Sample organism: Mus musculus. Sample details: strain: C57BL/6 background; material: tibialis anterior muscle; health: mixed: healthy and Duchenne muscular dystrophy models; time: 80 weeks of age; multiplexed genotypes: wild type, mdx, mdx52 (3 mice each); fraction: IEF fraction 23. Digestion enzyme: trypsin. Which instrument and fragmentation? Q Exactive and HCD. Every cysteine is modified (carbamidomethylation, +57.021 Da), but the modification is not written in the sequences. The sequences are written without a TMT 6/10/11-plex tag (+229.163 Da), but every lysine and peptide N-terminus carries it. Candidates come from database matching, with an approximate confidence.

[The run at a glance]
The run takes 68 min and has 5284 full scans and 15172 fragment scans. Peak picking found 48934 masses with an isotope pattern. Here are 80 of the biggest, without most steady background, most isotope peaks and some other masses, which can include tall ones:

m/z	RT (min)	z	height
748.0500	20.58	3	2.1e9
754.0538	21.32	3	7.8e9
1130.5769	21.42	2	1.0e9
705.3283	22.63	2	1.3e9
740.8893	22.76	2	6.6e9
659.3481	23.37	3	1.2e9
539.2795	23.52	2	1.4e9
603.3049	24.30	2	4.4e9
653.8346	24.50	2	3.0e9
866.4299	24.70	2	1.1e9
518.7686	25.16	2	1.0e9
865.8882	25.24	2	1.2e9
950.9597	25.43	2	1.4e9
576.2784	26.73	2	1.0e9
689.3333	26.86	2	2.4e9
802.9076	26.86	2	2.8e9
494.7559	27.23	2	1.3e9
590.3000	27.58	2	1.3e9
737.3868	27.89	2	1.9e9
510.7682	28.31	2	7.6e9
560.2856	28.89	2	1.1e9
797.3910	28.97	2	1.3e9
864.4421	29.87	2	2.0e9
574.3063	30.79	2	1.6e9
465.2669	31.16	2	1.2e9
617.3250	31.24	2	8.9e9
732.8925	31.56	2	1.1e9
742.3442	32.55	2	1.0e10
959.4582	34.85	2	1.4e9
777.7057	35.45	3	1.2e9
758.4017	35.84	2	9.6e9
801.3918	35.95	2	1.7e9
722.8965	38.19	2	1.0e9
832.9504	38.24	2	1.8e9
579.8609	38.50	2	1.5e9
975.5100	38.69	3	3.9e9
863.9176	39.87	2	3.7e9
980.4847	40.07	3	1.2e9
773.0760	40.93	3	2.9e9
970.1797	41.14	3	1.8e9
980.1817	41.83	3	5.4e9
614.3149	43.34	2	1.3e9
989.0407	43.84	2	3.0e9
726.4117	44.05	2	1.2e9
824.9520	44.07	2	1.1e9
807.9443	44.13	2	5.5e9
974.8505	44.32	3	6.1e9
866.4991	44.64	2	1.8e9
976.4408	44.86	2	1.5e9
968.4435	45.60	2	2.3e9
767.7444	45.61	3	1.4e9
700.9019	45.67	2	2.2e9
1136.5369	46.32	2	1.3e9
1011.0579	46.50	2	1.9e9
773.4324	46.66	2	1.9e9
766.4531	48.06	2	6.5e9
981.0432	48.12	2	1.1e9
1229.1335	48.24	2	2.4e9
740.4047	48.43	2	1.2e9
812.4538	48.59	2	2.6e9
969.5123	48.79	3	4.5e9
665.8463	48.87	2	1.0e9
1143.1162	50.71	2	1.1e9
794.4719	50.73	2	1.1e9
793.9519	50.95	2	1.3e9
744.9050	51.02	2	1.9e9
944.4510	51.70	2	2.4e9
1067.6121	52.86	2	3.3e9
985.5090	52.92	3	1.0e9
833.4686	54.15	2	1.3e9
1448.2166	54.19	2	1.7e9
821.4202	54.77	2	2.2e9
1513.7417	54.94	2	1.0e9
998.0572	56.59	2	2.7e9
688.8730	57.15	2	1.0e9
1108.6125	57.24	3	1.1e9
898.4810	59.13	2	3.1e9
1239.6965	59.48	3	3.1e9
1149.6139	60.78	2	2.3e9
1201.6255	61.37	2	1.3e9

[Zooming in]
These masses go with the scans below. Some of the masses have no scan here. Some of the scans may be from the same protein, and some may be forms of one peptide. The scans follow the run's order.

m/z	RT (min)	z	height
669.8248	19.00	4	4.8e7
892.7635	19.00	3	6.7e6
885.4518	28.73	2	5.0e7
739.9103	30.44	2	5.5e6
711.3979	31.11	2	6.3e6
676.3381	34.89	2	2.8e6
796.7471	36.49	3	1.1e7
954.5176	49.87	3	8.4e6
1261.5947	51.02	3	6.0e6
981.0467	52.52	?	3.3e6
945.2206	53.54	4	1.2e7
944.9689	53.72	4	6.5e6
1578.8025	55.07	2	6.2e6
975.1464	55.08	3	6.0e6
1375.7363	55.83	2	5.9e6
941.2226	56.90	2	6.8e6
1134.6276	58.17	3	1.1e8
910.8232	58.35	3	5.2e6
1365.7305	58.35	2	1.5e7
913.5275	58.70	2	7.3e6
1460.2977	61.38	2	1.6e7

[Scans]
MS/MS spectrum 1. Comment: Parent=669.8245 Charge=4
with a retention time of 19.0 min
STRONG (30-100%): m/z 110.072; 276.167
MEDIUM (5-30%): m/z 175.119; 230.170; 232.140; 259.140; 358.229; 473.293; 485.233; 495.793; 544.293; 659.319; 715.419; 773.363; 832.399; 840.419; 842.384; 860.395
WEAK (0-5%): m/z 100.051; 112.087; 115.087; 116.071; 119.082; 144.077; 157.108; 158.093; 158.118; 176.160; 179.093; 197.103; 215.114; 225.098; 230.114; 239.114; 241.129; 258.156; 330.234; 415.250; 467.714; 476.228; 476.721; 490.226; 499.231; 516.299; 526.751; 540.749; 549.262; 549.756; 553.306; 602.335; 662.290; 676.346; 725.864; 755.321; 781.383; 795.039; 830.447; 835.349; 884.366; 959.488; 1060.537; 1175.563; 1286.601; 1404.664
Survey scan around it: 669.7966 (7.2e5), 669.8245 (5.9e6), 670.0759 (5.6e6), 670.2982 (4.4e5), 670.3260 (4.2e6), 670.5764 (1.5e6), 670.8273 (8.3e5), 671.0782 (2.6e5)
Candidate: QGEDNSHTQDTEDLEKDTR (99%)
Fragment assignments: {"Imm-H": 110.072, "Imm-R-NH3": 112.087, "y1-H2O": 157.108, "y1-NH3": 158.093, "y1": 175.119, "int SH-CO": 197.103, "int SH": 225.098, "int TQ": 230.114, "tag ion": 230.170, "int HT": 239.114, "y2-H2O": 258.156, "y2-NH3": 259.140, "y2": 276.167, "a1": 330.234, "b1": 358.229, "b2": 415.250, "int KD": 473.293, "b7-H2O^2": 490.226, "y6^2": 495.793, "b7^2": 499.231, "a3": 516.299, "b8-H2O^2": 540.749, "b3": 544.293, "b8^2": 549.756, "y7^2": 553.306, "int EKD": 602.335, "b4": 659.319, "b10-H2O^2": 662.290, "int DLEK": 715.419, "y10^2": 725.864, "b5": 773.363, "y11-NH3^2": 781.383, "a6": 832.399, "b13-NH3^2": 835.349, "y12^2": 840.419, "b6-H2O": 842.384, "b6": 860.395}

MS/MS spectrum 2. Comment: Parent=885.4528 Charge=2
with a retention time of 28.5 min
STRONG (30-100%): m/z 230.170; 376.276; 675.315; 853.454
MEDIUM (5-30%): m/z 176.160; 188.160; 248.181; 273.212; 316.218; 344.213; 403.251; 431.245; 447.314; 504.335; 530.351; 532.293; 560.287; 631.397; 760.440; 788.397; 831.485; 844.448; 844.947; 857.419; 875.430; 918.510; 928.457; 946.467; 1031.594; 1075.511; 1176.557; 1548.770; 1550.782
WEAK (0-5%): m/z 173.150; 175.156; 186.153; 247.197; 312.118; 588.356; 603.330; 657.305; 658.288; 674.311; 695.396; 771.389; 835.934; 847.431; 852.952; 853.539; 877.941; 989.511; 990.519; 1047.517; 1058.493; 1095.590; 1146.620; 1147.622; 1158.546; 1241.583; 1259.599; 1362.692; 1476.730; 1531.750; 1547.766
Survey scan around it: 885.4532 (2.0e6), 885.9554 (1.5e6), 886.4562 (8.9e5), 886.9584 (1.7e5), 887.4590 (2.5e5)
Candidate: NSEDLSAETM[+15.9949]AK (99%)
Fragment assignments: {"tag ion": 230.170, "a1": 316.218, "b1": 344.213, "y1": 376.276, "a2": 403.251, "b2": 431.245, "y2": 447.314, "y3-CH4SO": 530.351, "a3": 532.293, "b3": 560.287, "y4-CH4SO": 631.397, "b4-H2O": 657.305, "b4-NH3": 658.288, "b4": 675.315, "y4": 695.396, "y5-CH4SO": 760.440, "b5": 788.397, "a6": 847.431, "precursor-CH4SO^2": 853.454, "b6-H2O": 857.419, "b6": 875.430, "y7-CH4SO": 918.510, "b7-H2O": 928.457, "b7": 946.467, "y8-CH4SO": 1031.594, "a8": 1047.517, "b8-NH3": 1058.493, "b8": 1075.511, "y8": 1095.590, "y9-CH4SO": 1146.620, "y9-CH4SO 13C": 1147.622, "b9-H2O": 1158.546, "b9": 1176.557, "b10-CH4SO": 1259.599, "y11-CH4SO": 1362.692}

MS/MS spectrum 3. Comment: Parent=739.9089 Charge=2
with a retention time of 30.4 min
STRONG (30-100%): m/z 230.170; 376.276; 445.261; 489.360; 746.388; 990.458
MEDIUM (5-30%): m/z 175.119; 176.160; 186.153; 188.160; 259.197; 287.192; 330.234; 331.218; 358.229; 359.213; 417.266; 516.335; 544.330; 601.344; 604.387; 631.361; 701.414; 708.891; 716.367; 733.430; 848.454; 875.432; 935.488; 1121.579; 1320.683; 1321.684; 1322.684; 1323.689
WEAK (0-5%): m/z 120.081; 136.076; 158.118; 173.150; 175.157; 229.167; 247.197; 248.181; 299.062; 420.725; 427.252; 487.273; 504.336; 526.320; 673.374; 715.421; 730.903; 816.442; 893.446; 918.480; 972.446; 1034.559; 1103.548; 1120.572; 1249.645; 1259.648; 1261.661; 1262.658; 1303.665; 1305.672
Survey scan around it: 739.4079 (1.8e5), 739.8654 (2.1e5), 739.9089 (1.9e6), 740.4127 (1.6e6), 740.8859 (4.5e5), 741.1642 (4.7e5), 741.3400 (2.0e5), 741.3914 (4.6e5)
Candidate: GASVSDEDLK (99%)
Fragment assignments: {"tag ion": 230.170, "a1": 259.197, "b1": 287.192, "a2": 330.234, "b2": 358.229, "y1": 376.276, "a3": 417.266, "b3-H2O": 427.252, "b3": 445.261, "y2": 489.360, "a4": 516.335, "b4-H2O": 526.320, "b4": 544.330, "y3": 604.387, "b5": 631.361, "y4-H2O": 715.421, "precursor-H2O^2": 730.903, "y4": 733.430, "b6": 746.388, "y5": 848.454, "b7": 875.432, "y6": 935.488, "b8-H2O": 972.446, "b8": 990.458, "y7": 1034.559, "b9": 1103.548, "y8": 1121.579}

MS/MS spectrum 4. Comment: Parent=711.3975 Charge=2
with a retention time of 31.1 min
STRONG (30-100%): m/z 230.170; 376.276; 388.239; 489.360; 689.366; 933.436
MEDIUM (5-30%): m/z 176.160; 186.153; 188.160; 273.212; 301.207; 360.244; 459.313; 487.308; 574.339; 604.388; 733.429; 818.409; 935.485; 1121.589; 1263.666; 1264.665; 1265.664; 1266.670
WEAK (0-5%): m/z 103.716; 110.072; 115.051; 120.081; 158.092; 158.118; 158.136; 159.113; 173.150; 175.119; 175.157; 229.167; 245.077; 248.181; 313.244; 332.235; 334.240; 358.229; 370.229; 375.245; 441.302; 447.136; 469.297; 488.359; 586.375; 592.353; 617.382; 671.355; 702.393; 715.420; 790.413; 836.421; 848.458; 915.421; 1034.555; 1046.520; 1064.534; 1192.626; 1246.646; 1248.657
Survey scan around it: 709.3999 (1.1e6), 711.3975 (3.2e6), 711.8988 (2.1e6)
Against scan 3, this peptide measures about 57.02 Da lighter. Shared peaks include that scan's y1, y2, y3, y4, y5, y6, y7 and y8. Moved by the same mass: that scan's b2 to 301.207 (b1 here), b3 to 388.239 (b2 here), b4 to 487.308 (b3 here), b5 to 574.339 (b4 here), b6 to 689.366 (b5 here).
Candidate: ASVSDEDLK (99%)
Fragment assignments: {"tag ion": 230.170, "int DE": 245.077, "a1": 273.212, "b1": 301.207, "a2": 360.244, "b2-H2O": 370.229, "y1": 376.276, "b2": 388.239, "int SDED": 447.136, "a3": 459.313, "b3-H2O": 469.297, "b3": 487.308, "y2": 489.360, "b4": 574.339, "y3-H2O": 586.375, "y3": 604.388, "b5-H2O": 671.355, "b5": 689.366, "precursor-H2O^2": 702.393, "y4-H2O": 715.420, "y4": 733.429, "a6": 790.413, "b6": 818.409, "y5": 848.458, "b7-H2O": 915.421, "b7": 933.436, "y6": 935.485, "y7": 1034.555, "b8": 1046.520, "y8": 1121.589}

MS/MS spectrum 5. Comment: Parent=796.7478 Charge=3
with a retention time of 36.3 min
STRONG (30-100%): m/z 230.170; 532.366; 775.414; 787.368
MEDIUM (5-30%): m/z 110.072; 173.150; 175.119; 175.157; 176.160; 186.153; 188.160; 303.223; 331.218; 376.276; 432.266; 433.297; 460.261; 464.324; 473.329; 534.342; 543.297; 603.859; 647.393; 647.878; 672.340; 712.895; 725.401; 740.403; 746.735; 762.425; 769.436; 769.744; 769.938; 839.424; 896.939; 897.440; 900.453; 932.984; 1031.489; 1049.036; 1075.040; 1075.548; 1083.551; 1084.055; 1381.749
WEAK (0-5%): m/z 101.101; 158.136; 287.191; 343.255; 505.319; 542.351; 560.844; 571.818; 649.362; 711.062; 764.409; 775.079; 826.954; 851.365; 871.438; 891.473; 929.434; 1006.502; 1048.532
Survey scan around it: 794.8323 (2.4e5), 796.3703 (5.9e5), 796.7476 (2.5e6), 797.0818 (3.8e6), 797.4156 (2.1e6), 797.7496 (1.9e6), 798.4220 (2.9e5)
Candidate: TEM[+15.9949]EDLMSSKDDVGK (99%)
Fragment assignments: {"tag ion": 230.170, "a1": 303.223, "b1": 331.218, "y1": 376.276, "a2": 432.266, "y2": 433.297, "b2": 460.261, "y3": 532.366, "b3-CH4SO": 543.297, "y7^2": 603.859, "y4": 647.393, "b4-CH4SO": 672.340, "y9^2": 712.895, "y5": 762.425, "y10^2": 769.436, "y10^2 13C": 769.938, "precursor-CH4SO^3": 775.414, "b5-CH4SO": 787.368, "y11^2": 826.954, "b5": 851.365, "y12^2": 891.473, "b6-CH4SO": 900.453, "b7-CH4SO": 1031.489}

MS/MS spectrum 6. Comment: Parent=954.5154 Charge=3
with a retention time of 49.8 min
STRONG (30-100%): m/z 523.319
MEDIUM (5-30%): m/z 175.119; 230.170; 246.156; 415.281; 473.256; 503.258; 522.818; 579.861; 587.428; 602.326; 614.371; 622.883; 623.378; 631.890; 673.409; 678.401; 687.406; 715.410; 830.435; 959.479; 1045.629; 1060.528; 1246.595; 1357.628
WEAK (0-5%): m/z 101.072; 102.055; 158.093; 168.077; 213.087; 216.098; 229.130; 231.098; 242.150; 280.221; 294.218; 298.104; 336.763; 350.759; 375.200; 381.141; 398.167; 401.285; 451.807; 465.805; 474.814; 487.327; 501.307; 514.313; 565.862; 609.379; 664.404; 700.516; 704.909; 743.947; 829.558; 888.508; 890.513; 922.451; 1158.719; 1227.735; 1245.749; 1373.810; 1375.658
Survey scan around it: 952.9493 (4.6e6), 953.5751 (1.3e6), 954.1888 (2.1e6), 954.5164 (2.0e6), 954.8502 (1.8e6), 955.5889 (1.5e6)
Candidate: no confident match

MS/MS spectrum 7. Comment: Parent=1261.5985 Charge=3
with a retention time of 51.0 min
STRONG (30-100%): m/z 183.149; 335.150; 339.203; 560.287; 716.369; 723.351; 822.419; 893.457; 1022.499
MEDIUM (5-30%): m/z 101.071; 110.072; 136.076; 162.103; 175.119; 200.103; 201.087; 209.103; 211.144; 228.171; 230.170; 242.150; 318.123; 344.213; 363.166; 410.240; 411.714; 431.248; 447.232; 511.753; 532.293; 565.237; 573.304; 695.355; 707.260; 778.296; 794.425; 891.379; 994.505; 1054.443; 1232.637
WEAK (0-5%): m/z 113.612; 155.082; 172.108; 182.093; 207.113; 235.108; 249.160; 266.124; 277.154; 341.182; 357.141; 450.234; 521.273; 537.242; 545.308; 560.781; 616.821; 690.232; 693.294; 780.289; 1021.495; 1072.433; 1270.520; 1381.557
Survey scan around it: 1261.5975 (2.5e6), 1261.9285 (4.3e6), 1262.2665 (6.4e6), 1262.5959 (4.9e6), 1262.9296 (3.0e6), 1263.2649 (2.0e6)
Candidate: NSEYVAEPIQAYIIPSGDAHQSEYIAPCDCR (99%)
Fragment assignments: {"Imm-Q": 101.071, "Imm-H": 110.072, "Imm-Y": 136.076, "int QA-CO": 172.108, "y1": 175.119, "int PI-CO": 183.149, "int QA": 200.103, "int AE": 201.087, "int AY-CO": 207.113, "int AH": 209.103, "int PI": 211.144, "tag ion": 230.170, "int AY": 235.108, "int IQ": 242.150, "int YI-CO": 249.160, "int HQ": 266.124, "int YI": 277.154, "y2-NH3": 318.123, "y2": 335.150, "int PIQ": 339.203, "b1": 344.213, "int PSGD": 357.141, "int QAY": 363.166, "int PIQA": 410.240, "b2": 431.248, "a3": 532.293, "b3": 560.287, "int PSGDAH": 565.237, "int PIQAY": 573.304, "y5-NH3": 690.232, "a4": 695.355, "y5": 707.260, "b4": 723.351, "y6": 778.296, "a5": 794.425, "b5": 822.419, "y7": 891.379, "b6": 893.457, "a7": 994.505, "b7": 1022.499, "y8": 1054.443, "b9": 1232.637, "y10": 1270.520, "y11-NH3": 1381.557}

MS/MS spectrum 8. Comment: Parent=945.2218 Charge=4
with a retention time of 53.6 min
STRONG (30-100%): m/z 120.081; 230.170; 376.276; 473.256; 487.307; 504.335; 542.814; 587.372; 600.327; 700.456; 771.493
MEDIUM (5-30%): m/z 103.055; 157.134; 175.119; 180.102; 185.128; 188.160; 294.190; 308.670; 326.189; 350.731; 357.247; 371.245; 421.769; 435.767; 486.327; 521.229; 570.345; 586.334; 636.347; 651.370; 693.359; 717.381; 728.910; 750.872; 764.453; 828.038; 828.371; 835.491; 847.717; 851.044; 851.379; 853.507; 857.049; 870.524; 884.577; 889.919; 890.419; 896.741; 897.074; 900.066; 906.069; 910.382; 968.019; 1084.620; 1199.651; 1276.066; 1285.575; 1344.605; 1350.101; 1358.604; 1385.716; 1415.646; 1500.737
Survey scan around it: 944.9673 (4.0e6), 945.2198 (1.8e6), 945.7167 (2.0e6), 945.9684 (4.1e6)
Candidate: IRLEEVDDADDYDNRESGCSFLLALM[+15.9949]QK isolated at M+1 (98%)
Fragment assignments: {"Imm-F": 120.081, "int LA-CO": 157.134, "int LA": 185.128, "tag ion": 230.170, "y3-CH4SO^2": 294.190, "y3^2": 326.189, "b4^2": 371.245, "y1": 376.276, "b5^2": 435.767, "y2-H2O": 486.327, "y2-NH3": 487.307, "y2": 504.335, "b7^2": 542.814, "y3-CH4SO": 587.372, "b8^2": 600.327, "y3": 651.370, "b10^2": 693.359, "y4-CH4SO": 700.456, "b11^2": 750.872, "y4": 764.453, "y5-CH4SO": 771.493, "b19^3": 828.038, "b19^3 13C": 828.371, "y5": 835.491, "b20^3": 857.049, "b5": 870.524, "y6-CH4SO": 884.577, "b13^2": 889.919, "b13^2 13C": 890.419, "b21^3": 906.069, "b7": 1084.620, "b8": 1199.651, "b20-H2O^2": 1276.066, "b21-NH3^2": 1350.101, "b21^2": 1358.604, "b10": 1385.716, "b11": 1500.737}

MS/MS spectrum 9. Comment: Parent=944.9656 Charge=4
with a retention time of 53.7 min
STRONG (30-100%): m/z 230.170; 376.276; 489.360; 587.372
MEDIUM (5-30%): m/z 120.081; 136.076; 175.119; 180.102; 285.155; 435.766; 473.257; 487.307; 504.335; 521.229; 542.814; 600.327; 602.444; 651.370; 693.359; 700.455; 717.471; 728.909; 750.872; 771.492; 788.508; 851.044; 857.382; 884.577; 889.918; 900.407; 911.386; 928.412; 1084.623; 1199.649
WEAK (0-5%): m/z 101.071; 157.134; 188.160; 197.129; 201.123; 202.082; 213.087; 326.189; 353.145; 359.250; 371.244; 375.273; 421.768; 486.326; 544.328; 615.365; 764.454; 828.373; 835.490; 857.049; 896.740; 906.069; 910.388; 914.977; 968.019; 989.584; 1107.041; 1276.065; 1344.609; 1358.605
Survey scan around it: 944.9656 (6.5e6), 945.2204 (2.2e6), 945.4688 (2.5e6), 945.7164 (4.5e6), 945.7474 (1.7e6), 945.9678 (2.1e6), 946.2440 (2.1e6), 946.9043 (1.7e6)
Candidate: IRLEEVDDADDYDNRESGCSFLLALM[+15.9949]QK (99%)
Fragment assignments: {"Imm-Q": 101.071, "Imm-F": 120.081, "Imm-Y": 136.076, "tag ion": 230.170, "y3^2": 326.189, "y1-NH3": 359.250, "b4^2": 371.244, "y1": 376.276, "b5^2": 435.766, "y2-H2O": 486.326, "y2-NH3": 487.307, "y2": 504.335, "b7^2": 542.814, "y3-CH4SO": 587.372, "b8^2": 600.327, "y3": 651.370, "b10^2": 693.359, "y4-CH4SO": 700.455, "b11^2": 750.872, "y4": 764.454, "y5-CH4SO": 771.492, "y5": 835.490, "b20^3": 857.049, "b20^3 13C": 857.382, "y6-CH4SO": 884.577, "b13^2": 889.918, "b21^3": 906.069, "b7": 1084.623, "b8": 1199.649, "b20-H2O^2": 1276.065, "b21^2": 1358.605}

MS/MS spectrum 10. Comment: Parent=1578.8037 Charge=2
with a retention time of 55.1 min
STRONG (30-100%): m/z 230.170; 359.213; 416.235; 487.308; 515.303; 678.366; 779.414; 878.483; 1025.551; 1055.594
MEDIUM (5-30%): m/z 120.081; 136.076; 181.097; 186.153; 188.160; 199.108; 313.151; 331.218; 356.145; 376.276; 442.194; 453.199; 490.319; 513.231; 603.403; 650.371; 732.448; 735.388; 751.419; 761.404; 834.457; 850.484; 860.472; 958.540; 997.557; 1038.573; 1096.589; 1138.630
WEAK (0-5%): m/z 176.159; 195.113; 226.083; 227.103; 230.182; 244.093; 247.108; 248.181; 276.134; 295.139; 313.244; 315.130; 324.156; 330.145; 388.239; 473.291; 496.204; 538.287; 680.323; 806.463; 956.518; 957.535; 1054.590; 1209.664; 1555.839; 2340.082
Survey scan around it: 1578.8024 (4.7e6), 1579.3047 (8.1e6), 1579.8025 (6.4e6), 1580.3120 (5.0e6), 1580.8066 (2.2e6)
Candidate: EGVYTVFAPTNEAFQAM[+15.9949]PPEELNK (99%)
Fragment assignments: {"Imm-F": 120.081, "Imm-Y": 136.076, "int PT-H2O": 181.097, "int PP": 195.113, "int PT": 199.108, "int NE-H2O": 226.083, "int PE": 227.103, "tag ion": 230.170, "int NE": 244.093, "int FQ": 276.134, "int PTN-H2O": 295.139, "int PTN": 313.151, "int NEA": 315.130, "int PPE": 324.156, "a1": 331.218, "int PEE": 356.145, "b1": 359.213, "y1": 376.276, "a2": 388.239, "b2": 416.235, "int PTNE": 442.194, "int PPEE": 453.199, "y2-NH3": 473.291, "a3": 487.308, "y2": 490.319, "int PTNEA": 513.231, "b3": 515.303, "y3": 603.403, "a4": 650.371, "b4": 678.366, "int PPEELN": 680.323, "y4": 732.448, "a5": 751.419, "b5-H2O": 761.404, "b5": 779.414, "a6": 850.484, "b6-H2O": 860.472, "b6": 878.483, "y6": 958.540, "a7": 997.557, "b7": 1025.551, "y7-NH3": 1038.573, "y7": 1055.594, "b8": 1096.589, "y8-CH4SO": 1138.630, "y9-CH4SO": 1209.664, "y12-CH4SO": 1555.839}

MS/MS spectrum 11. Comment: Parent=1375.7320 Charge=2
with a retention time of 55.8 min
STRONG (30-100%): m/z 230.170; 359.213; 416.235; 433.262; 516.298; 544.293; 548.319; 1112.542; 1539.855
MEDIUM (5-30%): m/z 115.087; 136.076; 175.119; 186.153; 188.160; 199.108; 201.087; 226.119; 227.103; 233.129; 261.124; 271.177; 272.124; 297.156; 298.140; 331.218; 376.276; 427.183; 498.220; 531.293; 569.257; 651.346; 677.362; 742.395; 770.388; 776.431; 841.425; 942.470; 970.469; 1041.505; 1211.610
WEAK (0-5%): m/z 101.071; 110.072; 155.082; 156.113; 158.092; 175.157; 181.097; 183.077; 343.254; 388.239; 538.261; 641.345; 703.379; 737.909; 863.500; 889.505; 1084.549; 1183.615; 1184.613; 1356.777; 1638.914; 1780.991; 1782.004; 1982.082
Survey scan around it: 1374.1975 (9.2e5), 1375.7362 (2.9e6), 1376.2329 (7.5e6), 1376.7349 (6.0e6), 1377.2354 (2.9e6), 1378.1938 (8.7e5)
Candidate: EGQPEAEAAVPSGPQALLVEPYLR (99%)
Fragment assignments: {"Imm-Q": 101.071, "Imm-Y": 136.076, "int GP": 155.082, "y1-NH3": 158.092, "y1": 175.119, "int EA-H2O": 183.077, "int PE-CO": 199.108, "int EA": 201.087, "int QP": 226.119, "int PE": 227.103, "tag ion": 230.170, "int PY-CO": 233.129, "int PY": 261.124, "y2-NH3": 271.177, "int AEA": 272.124, "int PQA": 297.156, "int PEA": 298.140, "a1": 331.218, "b1": 359.213, "a2": 388.239, "b2": 416.235, "int PEAE": 427.183, "int PEAEA": 498.220, "a3": 516.298, "y4-NH3": 531.293, "int PSGPQA": 538.261, "b3": 544.293, "y4": 548.319, "int PEAEAA": 569.257, "b4": 641.345, "y5": 677.362, "a5": 742.395, "b5": 770.388, "y6": 776.431, "b6": 841.425, "a7": 942.470, "b7": 970.469, "b8": 1041.505, "a9": 1084.549, "b9": 1112.542, "a10": 1183.615, "a10 13C": 1184.613, "b10": 1211.610, "y14": 1539.855, "y15": 1638.914, "y17": 1780.991, "y17 13C": 1782.004}

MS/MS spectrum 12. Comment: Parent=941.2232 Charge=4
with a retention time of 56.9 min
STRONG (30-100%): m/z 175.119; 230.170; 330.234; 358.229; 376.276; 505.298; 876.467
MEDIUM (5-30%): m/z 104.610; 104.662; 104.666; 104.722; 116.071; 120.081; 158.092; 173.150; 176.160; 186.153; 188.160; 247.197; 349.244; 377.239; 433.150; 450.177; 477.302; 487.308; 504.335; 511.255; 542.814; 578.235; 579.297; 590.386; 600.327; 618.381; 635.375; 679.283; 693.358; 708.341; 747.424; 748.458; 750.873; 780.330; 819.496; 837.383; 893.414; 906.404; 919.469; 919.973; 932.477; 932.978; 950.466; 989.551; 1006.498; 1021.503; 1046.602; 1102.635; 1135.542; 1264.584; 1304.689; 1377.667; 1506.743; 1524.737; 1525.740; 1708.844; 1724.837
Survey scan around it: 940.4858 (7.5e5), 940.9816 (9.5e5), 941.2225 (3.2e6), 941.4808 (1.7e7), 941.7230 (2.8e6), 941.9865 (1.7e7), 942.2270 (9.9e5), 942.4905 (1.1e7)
Candidate: IRLEEVDDADDYDNRESGCSFLLALMQK isolated at M+1 (90%)
Fragment assignments: {"Imm-F": 120.081, "tag ion": 230.170, "y1": 376.276, "y2-NH3": 487.308, "y2": 504.335, "b7^2": 542.814, "b8^2": 600.327, "y3": 635.375, "b10^2": 693.358, "y4": 748.458, "b11^2": 750.873, "y5": 819.496}

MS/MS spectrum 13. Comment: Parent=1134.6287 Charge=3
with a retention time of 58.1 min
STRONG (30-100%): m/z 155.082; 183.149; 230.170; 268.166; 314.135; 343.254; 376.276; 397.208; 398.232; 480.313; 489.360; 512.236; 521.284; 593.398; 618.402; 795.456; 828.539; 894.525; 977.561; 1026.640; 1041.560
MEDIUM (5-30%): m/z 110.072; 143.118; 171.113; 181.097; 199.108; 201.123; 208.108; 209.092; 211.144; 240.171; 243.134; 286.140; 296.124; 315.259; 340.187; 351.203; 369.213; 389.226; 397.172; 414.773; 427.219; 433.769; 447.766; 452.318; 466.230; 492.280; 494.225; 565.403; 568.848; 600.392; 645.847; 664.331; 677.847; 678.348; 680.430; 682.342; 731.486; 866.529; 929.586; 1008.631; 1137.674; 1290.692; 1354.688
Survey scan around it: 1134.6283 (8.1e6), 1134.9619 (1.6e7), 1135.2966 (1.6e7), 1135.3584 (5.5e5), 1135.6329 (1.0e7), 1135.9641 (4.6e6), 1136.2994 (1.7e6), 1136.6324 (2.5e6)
Candidate: IHISDVM[+15.9949]PTDLPGLEDLGVQPTPLELK (99%)
Fragment assignments: {"Imm-H": 110.072, "int GL-CO": 143.118, "int PG": 155.082, "int GL": 171.113, "int PT-H2O": 181.097, "int LP-CO": 183.149, "int PT": 199.108, "int IS": 201.123, "int LP": 211.144, "tag ion": 230.170, "int LE": 243.134, "int LPG": 268.166, "int DLG": 286.140, "int PTD-H2O": 296.124, "int PTD": 314.135, "a1": 315.259, "int PLE": 340.187, "b1": 343.254, "y1": 376.276, "b5-H2O^2": 389.226, "int PGLE": 397.208, "b5^2": 398.232, "y5^2": 414.773, "int PTDL": 427.219, "b6^2": 447.766, "a2": 452.318, "b2": 480.313, "y2": 489.360, "int PGLED": 512.236, "b7^2": 521.284, "a3": 565.403, "y8-H2O^2": 568.848, "b3": 593.398, "y3-H2O": 600.392, "y3": 618.402, "b10^2": 677.847, "b10^2 13C": 678.348, "b4": 680.430, "y4": 731.486, "b5": 795.456, "y5": 828.539, "a6": 866.529, "b6": 894.525, "y6": 929.586, "b7-CH4SO": 977.561, "y7-H2O": 1008.631, "y7": 1026.640, "b7": 1041.560, "y8-NH3": 1137.674, "b10-CH4SO": 1290.692, "b10": 1354.688}

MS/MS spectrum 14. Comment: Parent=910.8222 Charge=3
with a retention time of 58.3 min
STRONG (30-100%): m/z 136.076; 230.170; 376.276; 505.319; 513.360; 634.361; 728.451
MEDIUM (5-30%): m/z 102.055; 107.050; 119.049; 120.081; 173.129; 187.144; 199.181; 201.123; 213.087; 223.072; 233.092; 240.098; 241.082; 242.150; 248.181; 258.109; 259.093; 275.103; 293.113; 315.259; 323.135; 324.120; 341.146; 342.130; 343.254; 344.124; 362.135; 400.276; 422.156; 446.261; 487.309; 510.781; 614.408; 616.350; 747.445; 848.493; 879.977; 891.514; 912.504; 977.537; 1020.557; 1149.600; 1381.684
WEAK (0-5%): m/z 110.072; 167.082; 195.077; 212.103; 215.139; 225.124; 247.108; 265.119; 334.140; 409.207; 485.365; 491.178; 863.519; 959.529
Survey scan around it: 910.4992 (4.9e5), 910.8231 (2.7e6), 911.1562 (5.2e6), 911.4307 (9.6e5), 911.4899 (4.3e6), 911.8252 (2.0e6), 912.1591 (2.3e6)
Candidate: IGITNYEEYSLIQETIEEK (99%)
Fragment assignments: {"Imm-E": 102.055, "Imm-Y": 136.076, "int SL-CO": 173.129, "int IT-CO": 187.144, "int SL": 201.123, "int IT": 215.139, "tag ion": 230.170, "int QE-H2O": 240.098, "int EE-H2O": 241.082, "int IQ": 242.150, "int QE": 258.109, "int EE": 259.093, "int YE-CO": 265.119, "int YE-H2O": 275.103, "int YE": 293.113, "a1": 315.259, "b1": 343.254, "y1": 376.276, "b2": 400.276, "int YEE": 422.156, "a3": 485.365, "y2-H2O": 487.309, "y2": 505.319, "b3": 513.360, "b4": 614.408, "y3-H2O": 616.350, "y3": 634.361, "b5": 728.451, "y4": 747.445, "y5": 848.493, "a6": 863.519, "b6": 891.514, "y6-H2O": 959.529, "y6": 977.537, "b7": 1020.557, "b8": 1149.600, "b10-H2O": 1381.684}

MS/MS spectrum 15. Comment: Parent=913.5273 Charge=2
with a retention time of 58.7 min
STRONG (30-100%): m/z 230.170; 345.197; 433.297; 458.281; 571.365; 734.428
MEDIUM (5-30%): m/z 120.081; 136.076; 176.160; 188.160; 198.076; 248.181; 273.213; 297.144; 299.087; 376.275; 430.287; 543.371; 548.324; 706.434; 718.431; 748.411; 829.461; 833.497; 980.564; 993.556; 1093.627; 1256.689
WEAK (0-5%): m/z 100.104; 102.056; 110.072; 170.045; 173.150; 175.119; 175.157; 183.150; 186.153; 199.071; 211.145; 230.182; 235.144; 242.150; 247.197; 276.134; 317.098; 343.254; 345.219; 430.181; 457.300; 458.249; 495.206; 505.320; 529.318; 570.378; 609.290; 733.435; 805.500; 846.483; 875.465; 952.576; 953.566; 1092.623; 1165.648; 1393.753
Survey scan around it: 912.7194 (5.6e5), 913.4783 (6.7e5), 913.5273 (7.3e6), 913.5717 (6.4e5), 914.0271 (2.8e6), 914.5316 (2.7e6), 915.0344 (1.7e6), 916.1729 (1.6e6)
Candidate: DILYVFQGIDGK (99%)
Fragment assignments: {"Imm-F": 120.081, "Imm-Y": 136.076, "tag ion": 230.170, "int FQ": 276.134, "b1": 345.197, "y1": 376.275, "a2": 430.287, "y2": 433.297, "b2": 458.281, "a3": 543.371, "y3": 548.324, "b3": 571.365, "a4": 706.434, "y5": 718.431, "b4": 734.428, "a5": 805.500, "y6-NH3": 829.461, "b5": 833.497, "y6": 846.483, "a6": 952.576, "b6": 980.564, "y7": 993.556, "y8": 1092.623, "y8 13C": 1093.627, "b8": 1165.648, "b10": 1393.753}

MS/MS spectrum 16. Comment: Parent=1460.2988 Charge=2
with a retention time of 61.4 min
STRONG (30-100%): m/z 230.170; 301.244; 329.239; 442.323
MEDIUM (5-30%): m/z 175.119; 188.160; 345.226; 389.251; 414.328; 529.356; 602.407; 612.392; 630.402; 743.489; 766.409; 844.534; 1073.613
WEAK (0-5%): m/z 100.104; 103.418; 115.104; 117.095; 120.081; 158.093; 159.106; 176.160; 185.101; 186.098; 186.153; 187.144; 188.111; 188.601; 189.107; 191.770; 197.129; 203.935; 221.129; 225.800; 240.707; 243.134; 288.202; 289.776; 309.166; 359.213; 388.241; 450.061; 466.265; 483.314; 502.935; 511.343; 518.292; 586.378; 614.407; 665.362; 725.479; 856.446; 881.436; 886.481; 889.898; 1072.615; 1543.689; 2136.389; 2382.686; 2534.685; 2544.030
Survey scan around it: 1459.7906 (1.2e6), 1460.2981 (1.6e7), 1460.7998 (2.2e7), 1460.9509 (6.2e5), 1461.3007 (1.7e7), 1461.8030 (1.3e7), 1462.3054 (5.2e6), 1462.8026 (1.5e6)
Candidate: VISTITNNIQQIIEIEDTFETLR (99%)
Fragment assignments: {"Imm-F": 120.081, "y1-NH3": 158.093, "y1": 175.119, "tag ion": 230.170, "int IE": 243.134, "y2": 288.202, "a1": 301.244, "b1": 329.239, "y3": 389.251, "a2": 414.328, "b2": 442.323, "b3-H2O": 511.343, "y4": 518.292, "b3": 529.356, "a4": 602.407, "b4-H2O": 612.392, "b4": 630.402, "y5": 665.362, "b5-H2O": 725.479, "b5": 743.489, "y6": 766.409, "b6": 844.534, "y7": 881.436, "b8": 1072.615}

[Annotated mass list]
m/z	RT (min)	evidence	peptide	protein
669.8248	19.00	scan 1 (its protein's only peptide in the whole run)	QGEDNSHTQDTEDLEKDTR	Mtdh (rests on one peptide)
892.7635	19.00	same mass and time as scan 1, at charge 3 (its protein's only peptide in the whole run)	QGEDNSHTQDTEDLEKDTR	Mtdh (rests on one peptide)
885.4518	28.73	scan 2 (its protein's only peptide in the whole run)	NSEDLSAETM[+15.9949]AK	Ppme1 (rests on one peptide)
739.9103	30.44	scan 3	GASVSDEDLK	Chchd3
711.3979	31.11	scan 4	ASVSDEDLK	Chchd3
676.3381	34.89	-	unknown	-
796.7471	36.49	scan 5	TEM[+15.9949]EDLMSSKDDVGK	Myh9
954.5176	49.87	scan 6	unknown	-
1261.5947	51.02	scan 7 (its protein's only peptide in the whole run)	NSEYVAEPIQAYIIPSGDAHQSEYIAPCDCR	Xpnpep1 (rests on one peptide)
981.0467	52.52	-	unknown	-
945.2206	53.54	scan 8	IRLEEVDDADDYDNRESGCSFLLALM[+15.9949]QK isolated at M+1	Capn1
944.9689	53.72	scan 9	IRLEEVDDADDYDNRESGCSFLLALM[+15.9949]QK	Capn1
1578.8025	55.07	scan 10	EGVYTVFAPTNEAFQAM[+15.9949]PPEELNK	Tgfbi
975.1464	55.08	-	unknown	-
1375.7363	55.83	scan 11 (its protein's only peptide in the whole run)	EGQPEAEAAVPSGPQALLVEPYLR	Neurl2 (rests on one peptide)
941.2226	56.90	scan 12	IRLEEVDDADDYDNRESGCSFLLALMQK isolated at M+1	Capn1
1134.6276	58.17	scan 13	IHISDVM[+15.9949]PTDLPGLEDLGVQPTPLELK	Ndufa9
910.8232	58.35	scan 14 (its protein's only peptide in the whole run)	IGITNYEEYSLIQETIEEK	Tln2 (rests on one peptide)
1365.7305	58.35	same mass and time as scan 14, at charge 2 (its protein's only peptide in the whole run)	IGITNYEEYSLIQETIEEK	Tln2 (rests on one peptide)
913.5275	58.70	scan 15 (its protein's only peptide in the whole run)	DILYVFQGIDGK	Tubgcp3 (rests on one peptide)
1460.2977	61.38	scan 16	VISTITNNIQQIIEIEDTFETLR	Tgfbi

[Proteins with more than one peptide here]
- Scans 3 and 4: 2 peptides of MICOS complex subunit Mic19 (Chchd3, Q9CRB9). These scans cover residues 54-63 of its 227 residues.
- Scans 10 and 16: 2 peptides of Transforming growth factor-beta-induced protein ig-h3 (Tgfbi, P82198). These scans cover residues 235-257 and 534-557 of its 683 residues.